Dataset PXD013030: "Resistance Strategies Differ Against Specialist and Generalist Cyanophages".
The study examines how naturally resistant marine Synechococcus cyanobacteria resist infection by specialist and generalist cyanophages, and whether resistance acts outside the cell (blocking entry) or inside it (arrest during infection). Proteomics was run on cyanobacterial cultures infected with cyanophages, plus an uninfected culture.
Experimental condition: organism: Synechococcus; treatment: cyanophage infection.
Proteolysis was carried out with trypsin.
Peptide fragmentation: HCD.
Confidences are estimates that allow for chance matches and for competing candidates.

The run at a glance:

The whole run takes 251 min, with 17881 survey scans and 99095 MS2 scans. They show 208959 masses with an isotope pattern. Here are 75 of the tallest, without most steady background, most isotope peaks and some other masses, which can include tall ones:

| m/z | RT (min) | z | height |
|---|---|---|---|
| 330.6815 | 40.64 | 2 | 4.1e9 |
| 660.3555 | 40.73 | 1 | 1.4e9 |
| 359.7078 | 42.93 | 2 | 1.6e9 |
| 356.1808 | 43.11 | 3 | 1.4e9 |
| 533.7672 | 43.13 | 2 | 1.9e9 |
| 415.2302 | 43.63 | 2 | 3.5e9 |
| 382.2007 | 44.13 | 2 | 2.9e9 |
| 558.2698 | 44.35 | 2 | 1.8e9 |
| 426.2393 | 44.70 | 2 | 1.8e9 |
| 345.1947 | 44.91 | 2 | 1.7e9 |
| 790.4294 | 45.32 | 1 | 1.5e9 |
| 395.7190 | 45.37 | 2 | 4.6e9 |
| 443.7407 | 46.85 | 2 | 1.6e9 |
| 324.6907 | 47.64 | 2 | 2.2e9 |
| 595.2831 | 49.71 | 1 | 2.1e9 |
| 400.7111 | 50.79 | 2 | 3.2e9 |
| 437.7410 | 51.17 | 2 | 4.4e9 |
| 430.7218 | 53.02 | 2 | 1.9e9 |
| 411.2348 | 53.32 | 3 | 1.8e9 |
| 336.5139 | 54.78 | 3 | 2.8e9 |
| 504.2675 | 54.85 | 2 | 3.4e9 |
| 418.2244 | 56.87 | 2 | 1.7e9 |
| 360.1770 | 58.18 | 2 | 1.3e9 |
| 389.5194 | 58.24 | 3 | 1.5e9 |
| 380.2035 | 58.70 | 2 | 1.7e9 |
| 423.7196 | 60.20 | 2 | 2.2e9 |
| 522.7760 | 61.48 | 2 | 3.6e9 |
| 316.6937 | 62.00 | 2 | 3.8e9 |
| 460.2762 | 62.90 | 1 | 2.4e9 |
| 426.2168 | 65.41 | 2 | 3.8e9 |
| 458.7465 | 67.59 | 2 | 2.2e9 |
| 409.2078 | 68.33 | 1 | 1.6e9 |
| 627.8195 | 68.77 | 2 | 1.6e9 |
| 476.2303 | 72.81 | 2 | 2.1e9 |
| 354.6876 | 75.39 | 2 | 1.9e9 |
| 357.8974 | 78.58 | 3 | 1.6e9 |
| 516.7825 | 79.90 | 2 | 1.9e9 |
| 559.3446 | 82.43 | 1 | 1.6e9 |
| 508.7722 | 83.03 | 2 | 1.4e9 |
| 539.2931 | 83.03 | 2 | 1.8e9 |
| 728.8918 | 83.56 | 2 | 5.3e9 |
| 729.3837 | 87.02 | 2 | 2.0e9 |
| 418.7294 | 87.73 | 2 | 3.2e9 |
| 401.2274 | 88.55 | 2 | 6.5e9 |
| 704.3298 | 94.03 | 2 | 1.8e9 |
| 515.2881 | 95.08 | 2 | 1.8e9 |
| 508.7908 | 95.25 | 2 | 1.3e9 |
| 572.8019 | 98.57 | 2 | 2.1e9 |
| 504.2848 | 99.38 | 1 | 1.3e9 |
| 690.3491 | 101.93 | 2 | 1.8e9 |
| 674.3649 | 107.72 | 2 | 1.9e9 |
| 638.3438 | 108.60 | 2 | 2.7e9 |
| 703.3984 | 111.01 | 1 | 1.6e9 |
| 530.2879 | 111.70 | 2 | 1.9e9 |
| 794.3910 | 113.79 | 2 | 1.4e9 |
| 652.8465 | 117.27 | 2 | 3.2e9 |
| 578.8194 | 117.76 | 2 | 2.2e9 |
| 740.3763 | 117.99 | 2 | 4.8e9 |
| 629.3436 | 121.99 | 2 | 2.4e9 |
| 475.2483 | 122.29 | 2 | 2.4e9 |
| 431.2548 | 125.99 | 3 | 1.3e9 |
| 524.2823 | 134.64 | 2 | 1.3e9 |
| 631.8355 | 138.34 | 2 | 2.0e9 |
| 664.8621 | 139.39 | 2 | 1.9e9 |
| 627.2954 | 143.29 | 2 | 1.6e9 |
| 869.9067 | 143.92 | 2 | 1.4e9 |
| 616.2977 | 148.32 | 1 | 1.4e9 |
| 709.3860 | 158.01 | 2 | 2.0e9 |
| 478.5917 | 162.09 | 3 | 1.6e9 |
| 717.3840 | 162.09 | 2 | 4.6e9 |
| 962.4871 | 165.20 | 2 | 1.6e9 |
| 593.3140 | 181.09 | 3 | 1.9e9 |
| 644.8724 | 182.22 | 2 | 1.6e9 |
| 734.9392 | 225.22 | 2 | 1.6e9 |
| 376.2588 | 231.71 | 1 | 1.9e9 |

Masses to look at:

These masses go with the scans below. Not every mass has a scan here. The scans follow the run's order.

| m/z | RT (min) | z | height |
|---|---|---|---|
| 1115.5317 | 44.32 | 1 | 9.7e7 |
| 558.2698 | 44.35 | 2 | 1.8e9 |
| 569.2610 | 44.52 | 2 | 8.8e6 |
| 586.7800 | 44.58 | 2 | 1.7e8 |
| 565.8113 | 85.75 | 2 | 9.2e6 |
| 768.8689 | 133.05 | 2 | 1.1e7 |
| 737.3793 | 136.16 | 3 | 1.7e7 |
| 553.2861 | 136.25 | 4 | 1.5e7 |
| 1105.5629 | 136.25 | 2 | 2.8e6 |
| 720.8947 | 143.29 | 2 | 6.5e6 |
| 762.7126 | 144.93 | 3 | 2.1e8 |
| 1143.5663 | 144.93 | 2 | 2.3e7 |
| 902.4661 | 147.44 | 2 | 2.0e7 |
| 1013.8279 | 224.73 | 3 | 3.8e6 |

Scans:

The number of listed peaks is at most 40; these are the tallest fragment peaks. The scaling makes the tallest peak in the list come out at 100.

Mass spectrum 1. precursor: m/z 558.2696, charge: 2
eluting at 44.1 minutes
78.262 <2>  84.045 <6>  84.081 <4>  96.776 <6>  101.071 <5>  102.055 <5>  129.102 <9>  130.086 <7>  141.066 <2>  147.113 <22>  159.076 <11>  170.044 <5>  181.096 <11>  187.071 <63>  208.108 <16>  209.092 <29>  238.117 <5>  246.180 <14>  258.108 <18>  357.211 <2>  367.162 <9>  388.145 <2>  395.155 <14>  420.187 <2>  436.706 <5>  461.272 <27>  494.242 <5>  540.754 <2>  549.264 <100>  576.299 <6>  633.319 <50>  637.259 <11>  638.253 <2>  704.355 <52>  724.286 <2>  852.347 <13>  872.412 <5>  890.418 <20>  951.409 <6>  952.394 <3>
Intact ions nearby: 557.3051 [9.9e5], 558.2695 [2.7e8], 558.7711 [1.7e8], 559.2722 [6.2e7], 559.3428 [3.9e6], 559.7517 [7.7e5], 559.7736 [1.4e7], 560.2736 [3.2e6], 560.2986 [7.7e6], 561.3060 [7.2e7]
Interpretation: QPGEAGDSQVK
Est. probability: 0.99
Peak labels:
84.045 imm E-H2O
84.081 imm K-NH3
101.071 a1
102.055 imm E
129.102 y1-H2O
130.086 y1-NH3
147.113 y1
159.076 int(GE-CO)
187.071 int(GE)
208.108 b2-H2O
209.092 b2-NH3
246.180 y2
258.108 int(GEA)
357.211 y3-NH3
388.145 int(GDSQ)
395.155 b4-NH3
436.706 y9-H2O²⁺
461.272 y4
494.242 y10²⁺
549.264 prec-H2O²⁺
576.299 y5
633.319 y6
637.259 b7-H2O
704.355 y7
724.286 b8-H2O
852.347 b9-H2O
872.412 y9-H2O
890.418 y9
951.409 b10-H2O
952.394 b10-NH3

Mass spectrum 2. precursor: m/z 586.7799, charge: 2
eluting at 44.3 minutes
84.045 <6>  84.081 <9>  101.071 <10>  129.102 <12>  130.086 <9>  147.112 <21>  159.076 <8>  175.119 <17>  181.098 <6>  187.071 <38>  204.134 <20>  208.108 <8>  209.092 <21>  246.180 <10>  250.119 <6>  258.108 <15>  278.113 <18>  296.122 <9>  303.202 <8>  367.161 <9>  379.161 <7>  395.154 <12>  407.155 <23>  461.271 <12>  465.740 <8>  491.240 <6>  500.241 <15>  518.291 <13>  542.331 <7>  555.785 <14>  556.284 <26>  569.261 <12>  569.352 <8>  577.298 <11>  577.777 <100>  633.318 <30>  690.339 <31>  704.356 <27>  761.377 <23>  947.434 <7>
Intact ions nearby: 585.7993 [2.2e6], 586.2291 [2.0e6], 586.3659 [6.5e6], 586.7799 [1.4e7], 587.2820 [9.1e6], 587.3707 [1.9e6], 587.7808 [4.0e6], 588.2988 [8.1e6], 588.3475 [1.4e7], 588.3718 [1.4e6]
Against scan 1, the neutral mass is about 57.02 Da heavier. Recurring here: scan 1's y1, y2 and y4. Shifted by that mass: scan 1's y5 to 633.318, y6 to 690.339, y7 to 761.377, y9 to 947.434.
Interpretation: QPGEAGD[Carbamidomethyl]SQVK
Est. probability: 0.70
Peak labels:
84.045 imm E-H2O
84.081 imm K-NH3
101.071 a1
129.102 y1-H2O
130.086 y1-NH3
147.112 y1
159.076 int(GE-CO)
187.071 int(GE)
208.108 b2-H2O
209.092 b2-NH3
246.180 y2
258.108 int(GEA)
395.154 b4-NH3
461.271 y4
577.777 prec-H2O²⁺
633.318 y5
690.339 y6
761.377 y7
947.434 y9

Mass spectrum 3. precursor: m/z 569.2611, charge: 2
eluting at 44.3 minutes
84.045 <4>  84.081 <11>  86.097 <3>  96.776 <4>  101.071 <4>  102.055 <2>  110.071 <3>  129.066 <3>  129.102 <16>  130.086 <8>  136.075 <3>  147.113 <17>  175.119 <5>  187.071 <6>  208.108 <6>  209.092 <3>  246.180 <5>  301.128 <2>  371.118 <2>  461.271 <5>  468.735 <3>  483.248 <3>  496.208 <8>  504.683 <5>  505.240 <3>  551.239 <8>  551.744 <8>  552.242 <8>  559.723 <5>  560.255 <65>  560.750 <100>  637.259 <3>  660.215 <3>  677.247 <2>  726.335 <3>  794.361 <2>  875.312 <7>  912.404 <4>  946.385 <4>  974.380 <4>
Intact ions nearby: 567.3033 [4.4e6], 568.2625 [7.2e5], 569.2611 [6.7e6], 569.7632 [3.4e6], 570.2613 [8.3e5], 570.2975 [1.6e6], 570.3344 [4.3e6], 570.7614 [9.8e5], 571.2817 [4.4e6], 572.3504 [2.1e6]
Against scan 1, the neutral mass is about 21.98 Da heavier. Recurring here: scan 1's y1, y2 and y4. Moved by the same mass: scan 1's y7 to 726.335, y9 to 912.404.
Interpretation: QPGEAGDSQVK with a sodium ion in place of a proton (+21.982 Da) (unlocalised)
Est. probability: 0.90
Peak labels:
84.045 imm E-H2O
84.081 imm K-NH3
101.071 a1
102.055 imm E
129.066 int(AG)
129.102 y1-H2O
130.086 y1-NH3
147.113 y1
187.071 int(GE)
208.108 b2-H2O
209.092 b2-NH3
246.180 y2
461.271 y4
560.255 prec-H2O²⁺
560.750 prec-NH3²⁺
660.215 b7-NH3
677.247 b7
726.335 y7
875.312 b9-NH3
912.404 y9
974.380 b10-NH3

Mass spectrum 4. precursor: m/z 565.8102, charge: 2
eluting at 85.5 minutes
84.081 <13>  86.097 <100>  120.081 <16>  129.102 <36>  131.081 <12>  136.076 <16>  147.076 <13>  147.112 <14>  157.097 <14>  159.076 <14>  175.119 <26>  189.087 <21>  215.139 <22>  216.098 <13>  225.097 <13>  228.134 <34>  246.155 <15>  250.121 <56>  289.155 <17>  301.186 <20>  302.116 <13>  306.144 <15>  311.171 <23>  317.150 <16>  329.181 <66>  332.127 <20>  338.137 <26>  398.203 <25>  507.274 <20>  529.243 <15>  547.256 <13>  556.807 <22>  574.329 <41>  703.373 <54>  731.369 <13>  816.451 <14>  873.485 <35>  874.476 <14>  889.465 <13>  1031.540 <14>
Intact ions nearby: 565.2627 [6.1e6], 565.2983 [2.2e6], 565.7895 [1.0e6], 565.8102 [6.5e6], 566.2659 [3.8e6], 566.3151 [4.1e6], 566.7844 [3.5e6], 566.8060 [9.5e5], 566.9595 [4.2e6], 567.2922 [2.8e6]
Interpretation: VGTGLETQVAR
Est. probability: 0.99
Peak labels:
86.097 imm L/I
129.102 a2
131.081 int(GT-CO)
157.097 b2
159.076 int(GT)
175.119 y1
216.098 int(GTG)
228.134 int(QV)
246.155 y2
311.171 int(TQV-H2O)
329.181 int(TQV)
507.274 y10-H2O²⁺
556.807 prec-H2O²⁺
574.329 y5
703.373 y6
816.451 y7
873.485 y8
1031.540 y10

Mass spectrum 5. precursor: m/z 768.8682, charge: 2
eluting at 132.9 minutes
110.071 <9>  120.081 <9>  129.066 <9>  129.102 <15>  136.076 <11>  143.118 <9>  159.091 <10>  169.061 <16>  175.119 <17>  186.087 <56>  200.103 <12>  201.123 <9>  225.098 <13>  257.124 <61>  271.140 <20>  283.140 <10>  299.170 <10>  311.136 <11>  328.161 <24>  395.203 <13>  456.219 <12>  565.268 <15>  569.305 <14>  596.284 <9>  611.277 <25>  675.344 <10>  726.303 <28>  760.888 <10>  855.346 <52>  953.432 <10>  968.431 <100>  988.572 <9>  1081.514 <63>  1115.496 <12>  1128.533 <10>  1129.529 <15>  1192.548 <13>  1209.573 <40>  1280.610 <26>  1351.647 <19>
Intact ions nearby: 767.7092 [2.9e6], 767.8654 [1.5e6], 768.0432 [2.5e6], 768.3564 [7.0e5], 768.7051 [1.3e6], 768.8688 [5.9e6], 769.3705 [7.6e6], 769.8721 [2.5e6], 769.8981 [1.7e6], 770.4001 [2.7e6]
Interpretation: unidentified

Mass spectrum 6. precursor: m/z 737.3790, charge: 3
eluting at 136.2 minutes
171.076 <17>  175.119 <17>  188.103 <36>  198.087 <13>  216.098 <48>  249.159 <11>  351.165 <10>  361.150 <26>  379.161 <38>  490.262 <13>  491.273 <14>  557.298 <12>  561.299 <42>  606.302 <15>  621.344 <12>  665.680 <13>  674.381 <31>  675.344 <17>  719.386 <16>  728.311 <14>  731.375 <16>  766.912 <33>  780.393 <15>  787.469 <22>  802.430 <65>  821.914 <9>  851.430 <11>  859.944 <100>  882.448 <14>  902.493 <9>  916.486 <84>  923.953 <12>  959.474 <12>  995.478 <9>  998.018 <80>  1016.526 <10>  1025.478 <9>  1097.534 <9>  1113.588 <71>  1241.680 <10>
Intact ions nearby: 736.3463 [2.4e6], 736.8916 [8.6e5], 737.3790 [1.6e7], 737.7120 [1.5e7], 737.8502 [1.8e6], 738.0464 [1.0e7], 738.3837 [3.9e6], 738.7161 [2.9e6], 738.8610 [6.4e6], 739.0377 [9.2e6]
Interpretation: NTYIDAGPHKPNDLIASVER
Est. probability: 0.99
Peak labels:
175.119 y1
188.103 a2
198.087 b2-H2O
216.098 b2
351.165 a3
361.150 b3-H2O
379.161 b3
490.262 y4
557.298 y10²⁺
561.299 y5
621.344 y11²⁺
665.680 y18³⁺
674.381 y6
731.375 prec-H2O³⁺
766.912 y14²⁺
787.469 y7
802.430 y15²⁺
851.430 y16-NH3²⁺
859.944 y16²⁺
902.493 y8
916.486 y17²⁺
998.018 y18²⁺
1016.526 y9
1097.534 b10
1113.588 y10
1241.680 y11

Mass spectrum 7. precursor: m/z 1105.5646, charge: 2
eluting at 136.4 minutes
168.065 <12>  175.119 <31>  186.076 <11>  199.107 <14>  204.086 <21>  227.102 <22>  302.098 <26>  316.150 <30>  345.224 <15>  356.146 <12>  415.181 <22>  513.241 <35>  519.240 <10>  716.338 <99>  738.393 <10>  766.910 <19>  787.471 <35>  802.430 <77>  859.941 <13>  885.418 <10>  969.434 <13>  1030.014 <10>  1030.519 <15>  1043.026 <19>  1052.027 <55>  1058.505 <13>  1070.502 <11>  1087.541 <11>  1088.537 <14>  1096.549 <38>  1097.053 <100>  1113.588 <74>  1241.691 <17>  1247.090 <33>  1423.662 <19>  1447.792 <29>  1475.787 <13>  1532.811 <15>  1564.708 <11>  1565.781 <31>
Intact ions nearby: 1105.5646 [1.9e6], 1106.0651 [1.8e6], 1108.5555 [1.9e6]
Same neutral mass as scan 6, in a different charge state and at about the same time. Recurring here: scan 6's y1, y7, y10, y11, y14²⁺, y15²⁺ and y16²⁺.
Interpretation: NTYIDAGPHKPNDLIASVER
Est. probability: 0.90
Peak labels:
175.119 y1
316.150 int(SVE)
738.393 y13²⁺
766.910 y14²⁺
787.471 y7
802.430 y15²⁺
859.941 y16²⁺
969.434 b9
1096.549 prec-H2O²⁺
1097.053 prec-NH3²⁺
1113.588 y10
1241.691 y11
1423.662 b13
1475.787 y13
1532.811 y14

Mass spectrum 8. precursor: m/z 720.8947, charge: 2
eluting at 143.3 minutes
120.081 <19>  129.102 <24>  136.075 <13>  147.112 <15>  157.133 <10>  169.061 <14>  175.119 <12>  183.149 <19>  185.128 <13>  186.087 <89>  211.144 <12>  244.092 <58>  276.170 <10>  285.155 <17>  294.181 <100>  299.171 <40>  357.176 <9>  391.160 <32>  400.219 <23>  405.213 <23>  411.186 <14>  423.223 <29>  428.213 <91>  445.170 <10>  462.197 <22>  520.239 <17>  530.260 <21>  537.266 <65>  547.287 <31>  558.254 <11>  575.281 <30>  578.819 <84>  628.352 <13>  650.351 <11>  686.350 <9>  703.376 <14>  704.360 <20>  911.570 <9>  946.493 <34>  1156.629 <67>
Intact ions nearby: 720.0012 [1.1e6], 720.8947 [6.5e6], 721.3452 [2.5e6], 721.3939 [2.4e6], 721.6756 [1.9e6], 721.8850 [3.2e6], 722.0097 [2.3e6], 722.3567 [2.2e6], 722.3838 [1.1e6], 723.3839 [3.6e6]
Interpretation: GQVPLGSINEAISR
Est. probability: 0.75
Peak labels:
169.061 b2-NH3
175.119 y1
186.087 b2
285.155 b3
357.176 int(INE)
428.213 int(INEA)
578.819 y11²⁺
628.352 y12²⁺
946.493 y9
1156.629 y11

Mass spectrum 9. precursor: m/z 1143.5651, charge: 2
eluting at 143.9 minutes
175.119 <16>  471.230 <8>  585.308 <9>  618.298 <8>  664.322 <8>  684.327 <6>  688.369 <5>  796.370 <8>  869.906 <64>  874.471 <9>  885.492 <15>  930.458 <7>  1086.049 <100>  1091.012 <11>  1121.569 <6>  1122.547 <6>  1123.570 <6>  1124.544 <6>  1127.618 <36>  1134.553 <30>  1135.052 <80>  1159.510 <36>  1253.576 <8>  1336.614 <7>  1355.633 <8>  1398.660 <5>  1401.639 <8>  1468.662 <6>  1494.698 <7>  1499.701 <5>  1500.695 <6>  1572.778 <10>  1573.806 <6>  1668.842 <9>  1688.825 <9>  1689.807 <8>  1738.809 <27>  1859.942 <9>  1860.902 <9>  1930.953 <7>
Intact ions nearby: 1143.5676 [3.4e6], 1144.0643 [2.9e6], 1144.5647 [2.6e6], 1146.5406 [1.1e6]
Interpretation: DAAGRFPSQNDLEAVQGNIQR
Est. probability: 0.90
Peak labels:
175.119 y1
471.230 b5
618.298 b6
869.906 b17-H2O²⁺
885.492 y8
1086.049 y20²⁺
1127.618 y10
1134.553 prec-H2O²⁺
1135.052 prec-NH3²⁺
1159.510 b11
1401.639 b13
1668.842 y15
1738.809 b17-H2O

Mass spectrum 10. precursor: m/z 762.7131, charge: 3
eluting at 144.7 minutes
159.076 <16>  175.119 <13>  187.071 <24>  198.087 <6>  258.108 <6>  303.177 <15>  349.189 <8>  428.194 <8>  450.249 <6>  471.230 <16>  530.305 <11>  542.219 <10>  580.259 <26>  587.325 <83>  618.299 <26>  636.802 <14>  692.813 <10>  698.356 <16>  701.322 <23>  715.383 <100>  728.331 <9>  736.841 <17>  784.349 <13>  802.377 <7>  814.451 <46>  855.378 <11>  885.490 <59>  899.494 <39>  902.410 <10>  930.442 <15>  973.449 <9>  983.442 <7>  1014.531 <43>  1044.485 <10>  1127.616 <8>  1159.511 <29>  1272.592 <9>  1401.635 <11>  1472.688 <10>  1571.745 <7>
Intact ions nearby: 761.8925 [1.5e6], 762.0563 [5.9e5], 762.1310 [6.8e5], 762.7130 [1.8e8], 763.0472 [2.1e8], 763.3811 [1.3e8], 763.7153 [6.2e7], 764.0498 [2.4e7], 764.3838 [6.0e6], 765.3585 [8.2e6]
The same neutral mass as scan 9, in a different charge state. Recurring here: scan 9's b5, b6, b11, b13, y1, y8 and y10.
Interpretation: DAAGRFPSQNDLEAVQGNIQR
Est. probability: 0.99
Peak labels:
159.076 a2
175.119 y1
187.071 b2
258.108 b3
303.177 y2
471.230 b5
530.305 y4
542.219 int(PSQND)
580.259 b11²⁺
587.325 y5
618.299 b6
636.802 b12²⁺
692.813 b13-NH3²⁺
698.356 y6-NH3
701.322 b13²⁺
715.383 y6
728.331 b14-NH3²⁺
736.841 b14²⁺
802.377 b8
814.451 y7
885.490 y8
930.442 b9
1014.531 y9
1044.485 b10
1127.616 y10
1159.511 b11
1272.592 b12
1401.635 b13
1571.745 b15

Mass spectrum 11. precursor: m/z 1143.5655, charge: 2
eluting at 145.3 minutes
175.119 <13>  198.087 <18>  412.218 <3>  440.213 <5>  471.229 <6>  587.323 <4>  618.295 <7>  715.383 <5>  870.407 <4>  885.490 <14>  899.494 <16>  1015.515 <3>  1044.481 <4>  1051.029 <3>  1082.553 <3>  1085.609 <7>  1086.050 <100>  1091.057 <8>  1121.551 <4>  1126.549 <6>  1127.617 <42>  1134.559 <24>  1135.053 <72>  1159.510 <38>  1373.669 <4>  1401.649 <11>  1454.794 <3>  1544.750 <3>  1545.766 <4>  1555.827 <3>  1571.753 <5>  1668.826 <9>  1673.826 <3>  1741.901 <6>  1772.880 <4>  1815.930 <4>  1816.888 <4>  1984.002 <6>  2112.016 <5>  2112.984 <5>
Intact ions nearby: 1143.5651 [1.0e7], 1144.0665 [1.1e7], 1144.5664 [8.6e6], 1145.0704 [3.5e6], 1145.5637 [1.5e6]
The same precursor as scan 9. Shared peaks include scan 9's b6, b11, b13, y1, y8, y10, y15 and y20²⁺.
Interpretation: DAAGRFPSQNDLEAVQGNIQR
Est. probability: 0.90
Peak labels:
175.119 y1
471.229 b5
587.323 y5
618.295 b6
715.383 y6
870.407 b17-NH3²⁺
885.490 y8
1044.481 b10
1086.050 y20²⁺
1127.617 y10
1134.559 prec-H2O²⁺
1135.053 prec-NH3²⁺
1159.510 b11
1401.649 b13
1571.753 b15
1668.826 y15
2112.016 b20

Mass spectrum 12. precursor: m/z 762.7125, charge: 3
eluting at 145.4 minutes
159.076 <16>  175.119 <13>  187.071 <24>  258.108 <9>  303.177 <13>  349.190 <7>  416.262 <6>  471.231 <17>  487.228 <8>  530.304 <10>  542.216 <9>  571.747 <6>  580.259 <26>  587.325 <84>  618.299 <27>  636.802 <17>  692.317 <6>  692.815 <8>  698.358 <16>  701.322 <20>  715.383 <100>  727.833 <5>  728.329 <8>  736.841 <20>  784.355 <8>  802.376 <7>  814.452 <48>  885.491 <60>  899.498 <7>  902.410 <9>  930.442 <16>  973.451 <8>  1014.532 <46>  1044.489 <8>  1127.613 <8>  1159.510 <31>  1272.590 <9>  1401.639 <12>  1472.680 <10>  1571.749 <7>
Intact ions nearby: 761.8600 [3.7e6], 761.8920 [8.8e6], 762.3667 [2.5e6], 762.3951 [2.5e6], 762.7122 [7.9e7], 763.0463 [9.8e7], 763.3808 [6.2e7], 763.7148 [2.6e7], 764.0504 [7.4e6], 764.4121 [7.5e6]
The same neutral mass as scan 9, in a different charge state, but 2 min later. Shared peaks include that scan's b5, b6, b11, b13, y1, y8 and y10.
Interpretation: DAAGRFPSQNDLEAVQGNIQR
Est. probability: 0.99
Peak labels:
159.076 a2
175.119 y1
187.071 b2
258.108 b3
303.177 y2
416.262 y3
471.231 b5
530.304 y4
542.216 int(PSQND)
571.747 b11-NH3²⁺
580.259 b11²⁺
587.325 y5
618.299 b6
636.802 b12²⁺
692.317 b13-H2O²⁺
692.815 b13-NH3²⁺
698.358 y6-NH3
701.322 b13²⁺
715.383 y6
727.833 b14-H2O²⁺
728.329 b14-NH3²⁺
736.841 b14²⁺
802.376 b8
814.452 y7
885.491 y8
930.442 b9
1014.532 y9
1044.489 b10
1127.613 y10
1159.510 b11
1272.590 b12
1401.639 b13
1472.680 b14
1571.749 b15

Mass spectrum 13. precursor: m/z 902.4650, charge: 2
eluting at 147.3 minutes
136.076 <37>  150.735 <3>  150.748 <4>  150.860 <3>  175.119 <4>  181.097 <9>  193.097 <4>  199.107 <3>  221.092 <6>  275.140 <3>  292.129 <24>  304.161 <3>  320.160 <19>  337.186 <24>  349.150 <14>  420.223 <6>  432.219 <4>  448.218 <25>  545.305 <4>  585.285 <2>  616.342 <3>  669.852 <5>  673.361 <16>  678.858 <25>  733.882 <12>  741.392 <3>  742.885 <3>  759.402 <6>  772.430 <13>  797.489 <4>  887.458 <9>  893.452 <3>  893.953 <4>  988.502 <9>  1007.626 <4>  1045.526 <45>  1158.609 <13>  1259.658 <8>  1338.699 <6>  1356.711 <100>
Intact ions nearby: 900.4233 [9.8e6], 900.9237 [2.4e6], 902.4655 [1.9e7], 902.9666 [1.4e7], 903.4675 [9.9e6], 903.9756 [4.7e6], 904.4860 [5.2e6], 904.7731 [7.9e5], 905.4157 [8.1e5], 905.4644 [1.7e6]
Interpretation: VGYQPTLGTDVGALQER
Est. probability: 0.99
Peak labels:
136.076 imm Y
175.119 y1
181.097 int(PT-H2O)
193.097 int(GY-CO)
199.107 int(PT)
221.092 int(GY)
292.129 int(YQ)
304.161 y2
320.160 b3
349.150 int(GYQ)
420.223 a4
432.219 y3
448.218 b4
545.305 y4
585.285 int(PTLGTD)
616.342 y5
669.852 y13-H2O²⁺
673.361 y6
678.858 y13²⁺
733.882 y14-H2O²⁺
741.392 b7-H2O
742.885 y14²⁺
759.402 b7
772.430 y7
887.458 y8
893.452 prec-H2O²⁺
893.953 prec-NH3²⁺
988.502 y9
1045.526 y10
1158.609 y11
1259.658 y12
1338.699 y13-H2O
1356.711 y13

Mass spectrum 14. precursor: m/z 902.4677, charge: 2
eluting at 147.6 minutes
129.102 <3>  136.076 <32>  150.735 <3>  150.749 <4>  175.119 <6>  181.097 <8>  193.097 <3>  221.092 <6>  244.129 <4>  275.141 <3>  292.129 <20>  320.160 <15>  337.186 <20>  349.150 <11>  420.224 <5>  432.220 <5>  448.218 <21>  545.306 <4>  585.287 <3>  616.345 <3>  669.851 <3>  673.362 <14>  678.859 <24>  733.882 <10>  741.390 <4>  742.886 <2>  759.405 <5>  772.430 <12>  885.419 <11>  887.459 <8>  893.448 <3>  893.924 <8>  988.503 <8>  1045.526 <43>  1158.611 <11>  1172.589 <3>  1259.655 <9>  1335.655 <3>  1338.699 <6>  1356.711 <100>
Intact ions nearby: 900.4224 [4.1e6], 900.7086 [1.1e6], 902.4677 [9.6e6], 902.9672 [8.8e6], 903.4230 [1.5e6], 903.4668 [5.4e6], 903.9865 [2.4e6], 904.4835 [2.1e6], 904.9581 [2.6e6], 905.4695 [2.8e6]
The same precursor as scan 13 and at about the same time. Shared peaks include that scan's y8, y9, y10, y11, y12, y13, y13²⁺ and y14²⁺.
Interpretation: VGYQPTLGTDVGALQER
Est. probability: 0.99
Peak labels:
129.102 a2
136.076 imm Y
175.119 y1
193.097 int(GY-CO)
221.092 int(GY)
292.129 int(YQ)
320.160 b3
349.150 int(GYQ)
420.224 a4
432.220 y3
448.218 b4
545.306 y4
585.287 int(PTLGTD)
616.345 y5
669.851 y13-H2O²⁺
673.362 y6
678.859 y13²⁺
733.882 y14-H2O²⁺
741.390 b7-H2O
742.886 y14²⁺
759.405 b7
772.430 y7
887.459 y8
988.503 y9
1045.526 y10
1158.611 y11
1259.655 y12
1338.699 y13-H2O
1356.711 y13

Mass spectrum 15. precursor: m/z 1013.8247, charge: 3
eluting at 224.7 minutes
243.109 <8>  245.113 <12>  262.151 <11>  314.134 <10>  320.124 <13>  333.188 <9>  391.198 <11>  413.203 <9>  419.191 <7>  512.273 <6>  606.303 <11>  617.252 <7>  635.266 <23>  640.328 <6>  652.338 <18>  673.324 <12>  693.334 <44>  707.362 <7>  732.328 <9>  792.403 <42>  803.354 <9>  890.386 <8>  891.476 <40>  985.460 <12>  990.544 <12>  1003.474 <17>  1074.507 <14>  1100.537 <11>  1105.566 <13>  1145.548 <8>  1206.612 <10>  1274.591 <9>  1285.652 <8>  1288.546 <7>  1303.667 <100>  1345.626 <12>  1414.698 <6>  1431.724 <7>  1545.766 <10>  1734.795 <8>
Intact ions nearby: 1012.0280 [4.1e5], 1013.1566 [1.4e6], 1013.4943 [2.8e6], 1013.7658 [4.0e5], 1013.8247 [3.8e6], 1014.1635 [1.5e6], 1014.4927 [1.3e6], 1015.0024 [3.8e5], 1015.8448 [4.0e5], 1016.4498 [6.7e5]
Interpretation: FGDVTDPASIAAEAFNQPTDVVVSC[Carbamidomethyl]LASR as its M+2 isotope
Est. probability: 0.99
Peak labels:
243.109 int(NQ)
262.151 y2
314.134 int(TDP)
320.124 b3
333.188 y3
391.198 a4
413.203 int(VTDP)
419.191 b4
512.273 int(PTDVV)
606.303 y5
617.252 b6-H2O
635.266 b6
652.338 y12²⁺
693.334 y6
707.362 y13-H2O²⁺
792.403 y7
803.354 b8
890.386 b9
891.476 y8
985.460 b10-H2O
990.544 y9
1003.474 b10
1074.507 b11
1105.566 y10
1145.548 b12
1206.612 y11
1274.591 b13
1285.652 y12-H2O
1303.667 y12
1345.626 b14
1414.698 y13-NH3
1431.724 y13
1545.766 y14
1734.795 b17

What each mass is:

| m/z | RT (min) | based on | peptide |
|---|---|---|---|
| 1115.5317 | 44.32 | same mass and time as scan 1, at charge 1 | QPGEAGDSQVK |
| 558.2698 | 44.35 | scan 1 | QPGEAGDSQVK |
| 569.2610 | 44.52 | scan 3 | QPGEAGDSQVK plus a sodium ion in place of a proton (+21.982 Da), site not determined |
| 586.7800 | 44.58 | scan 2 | QPGEAGD[Carbamidomethyl]SQVK (uncertain) |
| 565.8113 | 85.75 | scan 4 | VGTGLETQVAR |
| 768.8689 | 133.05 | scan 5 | no label |
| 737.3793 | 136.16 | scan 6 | NTYIDAGPHKPNDLIASVER |
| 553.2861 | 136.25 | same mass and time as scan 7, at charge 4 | NTYIDAGPHKPNDLIASVER |
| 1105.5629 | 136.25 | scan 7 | NTYIDAGPHKPNDLIASVER |
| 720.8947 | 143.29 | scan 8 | GQVPLGSINEAISR (uncertain) |
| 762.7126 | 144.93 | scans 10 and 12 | DAAGRFPSQNDLEAVQGNIQR |
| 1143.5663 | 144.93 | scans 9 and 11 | DAAGRFPSQNDLEAVQGNIQR |
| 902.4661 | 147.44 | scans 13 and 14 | VGYQPTLGTDVGALQER |
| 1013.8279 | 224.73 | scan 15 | FGDVTDPASIAAEAFNQPTDVVVSC[Carbamidomethyl]LASR as its M+2 isotope |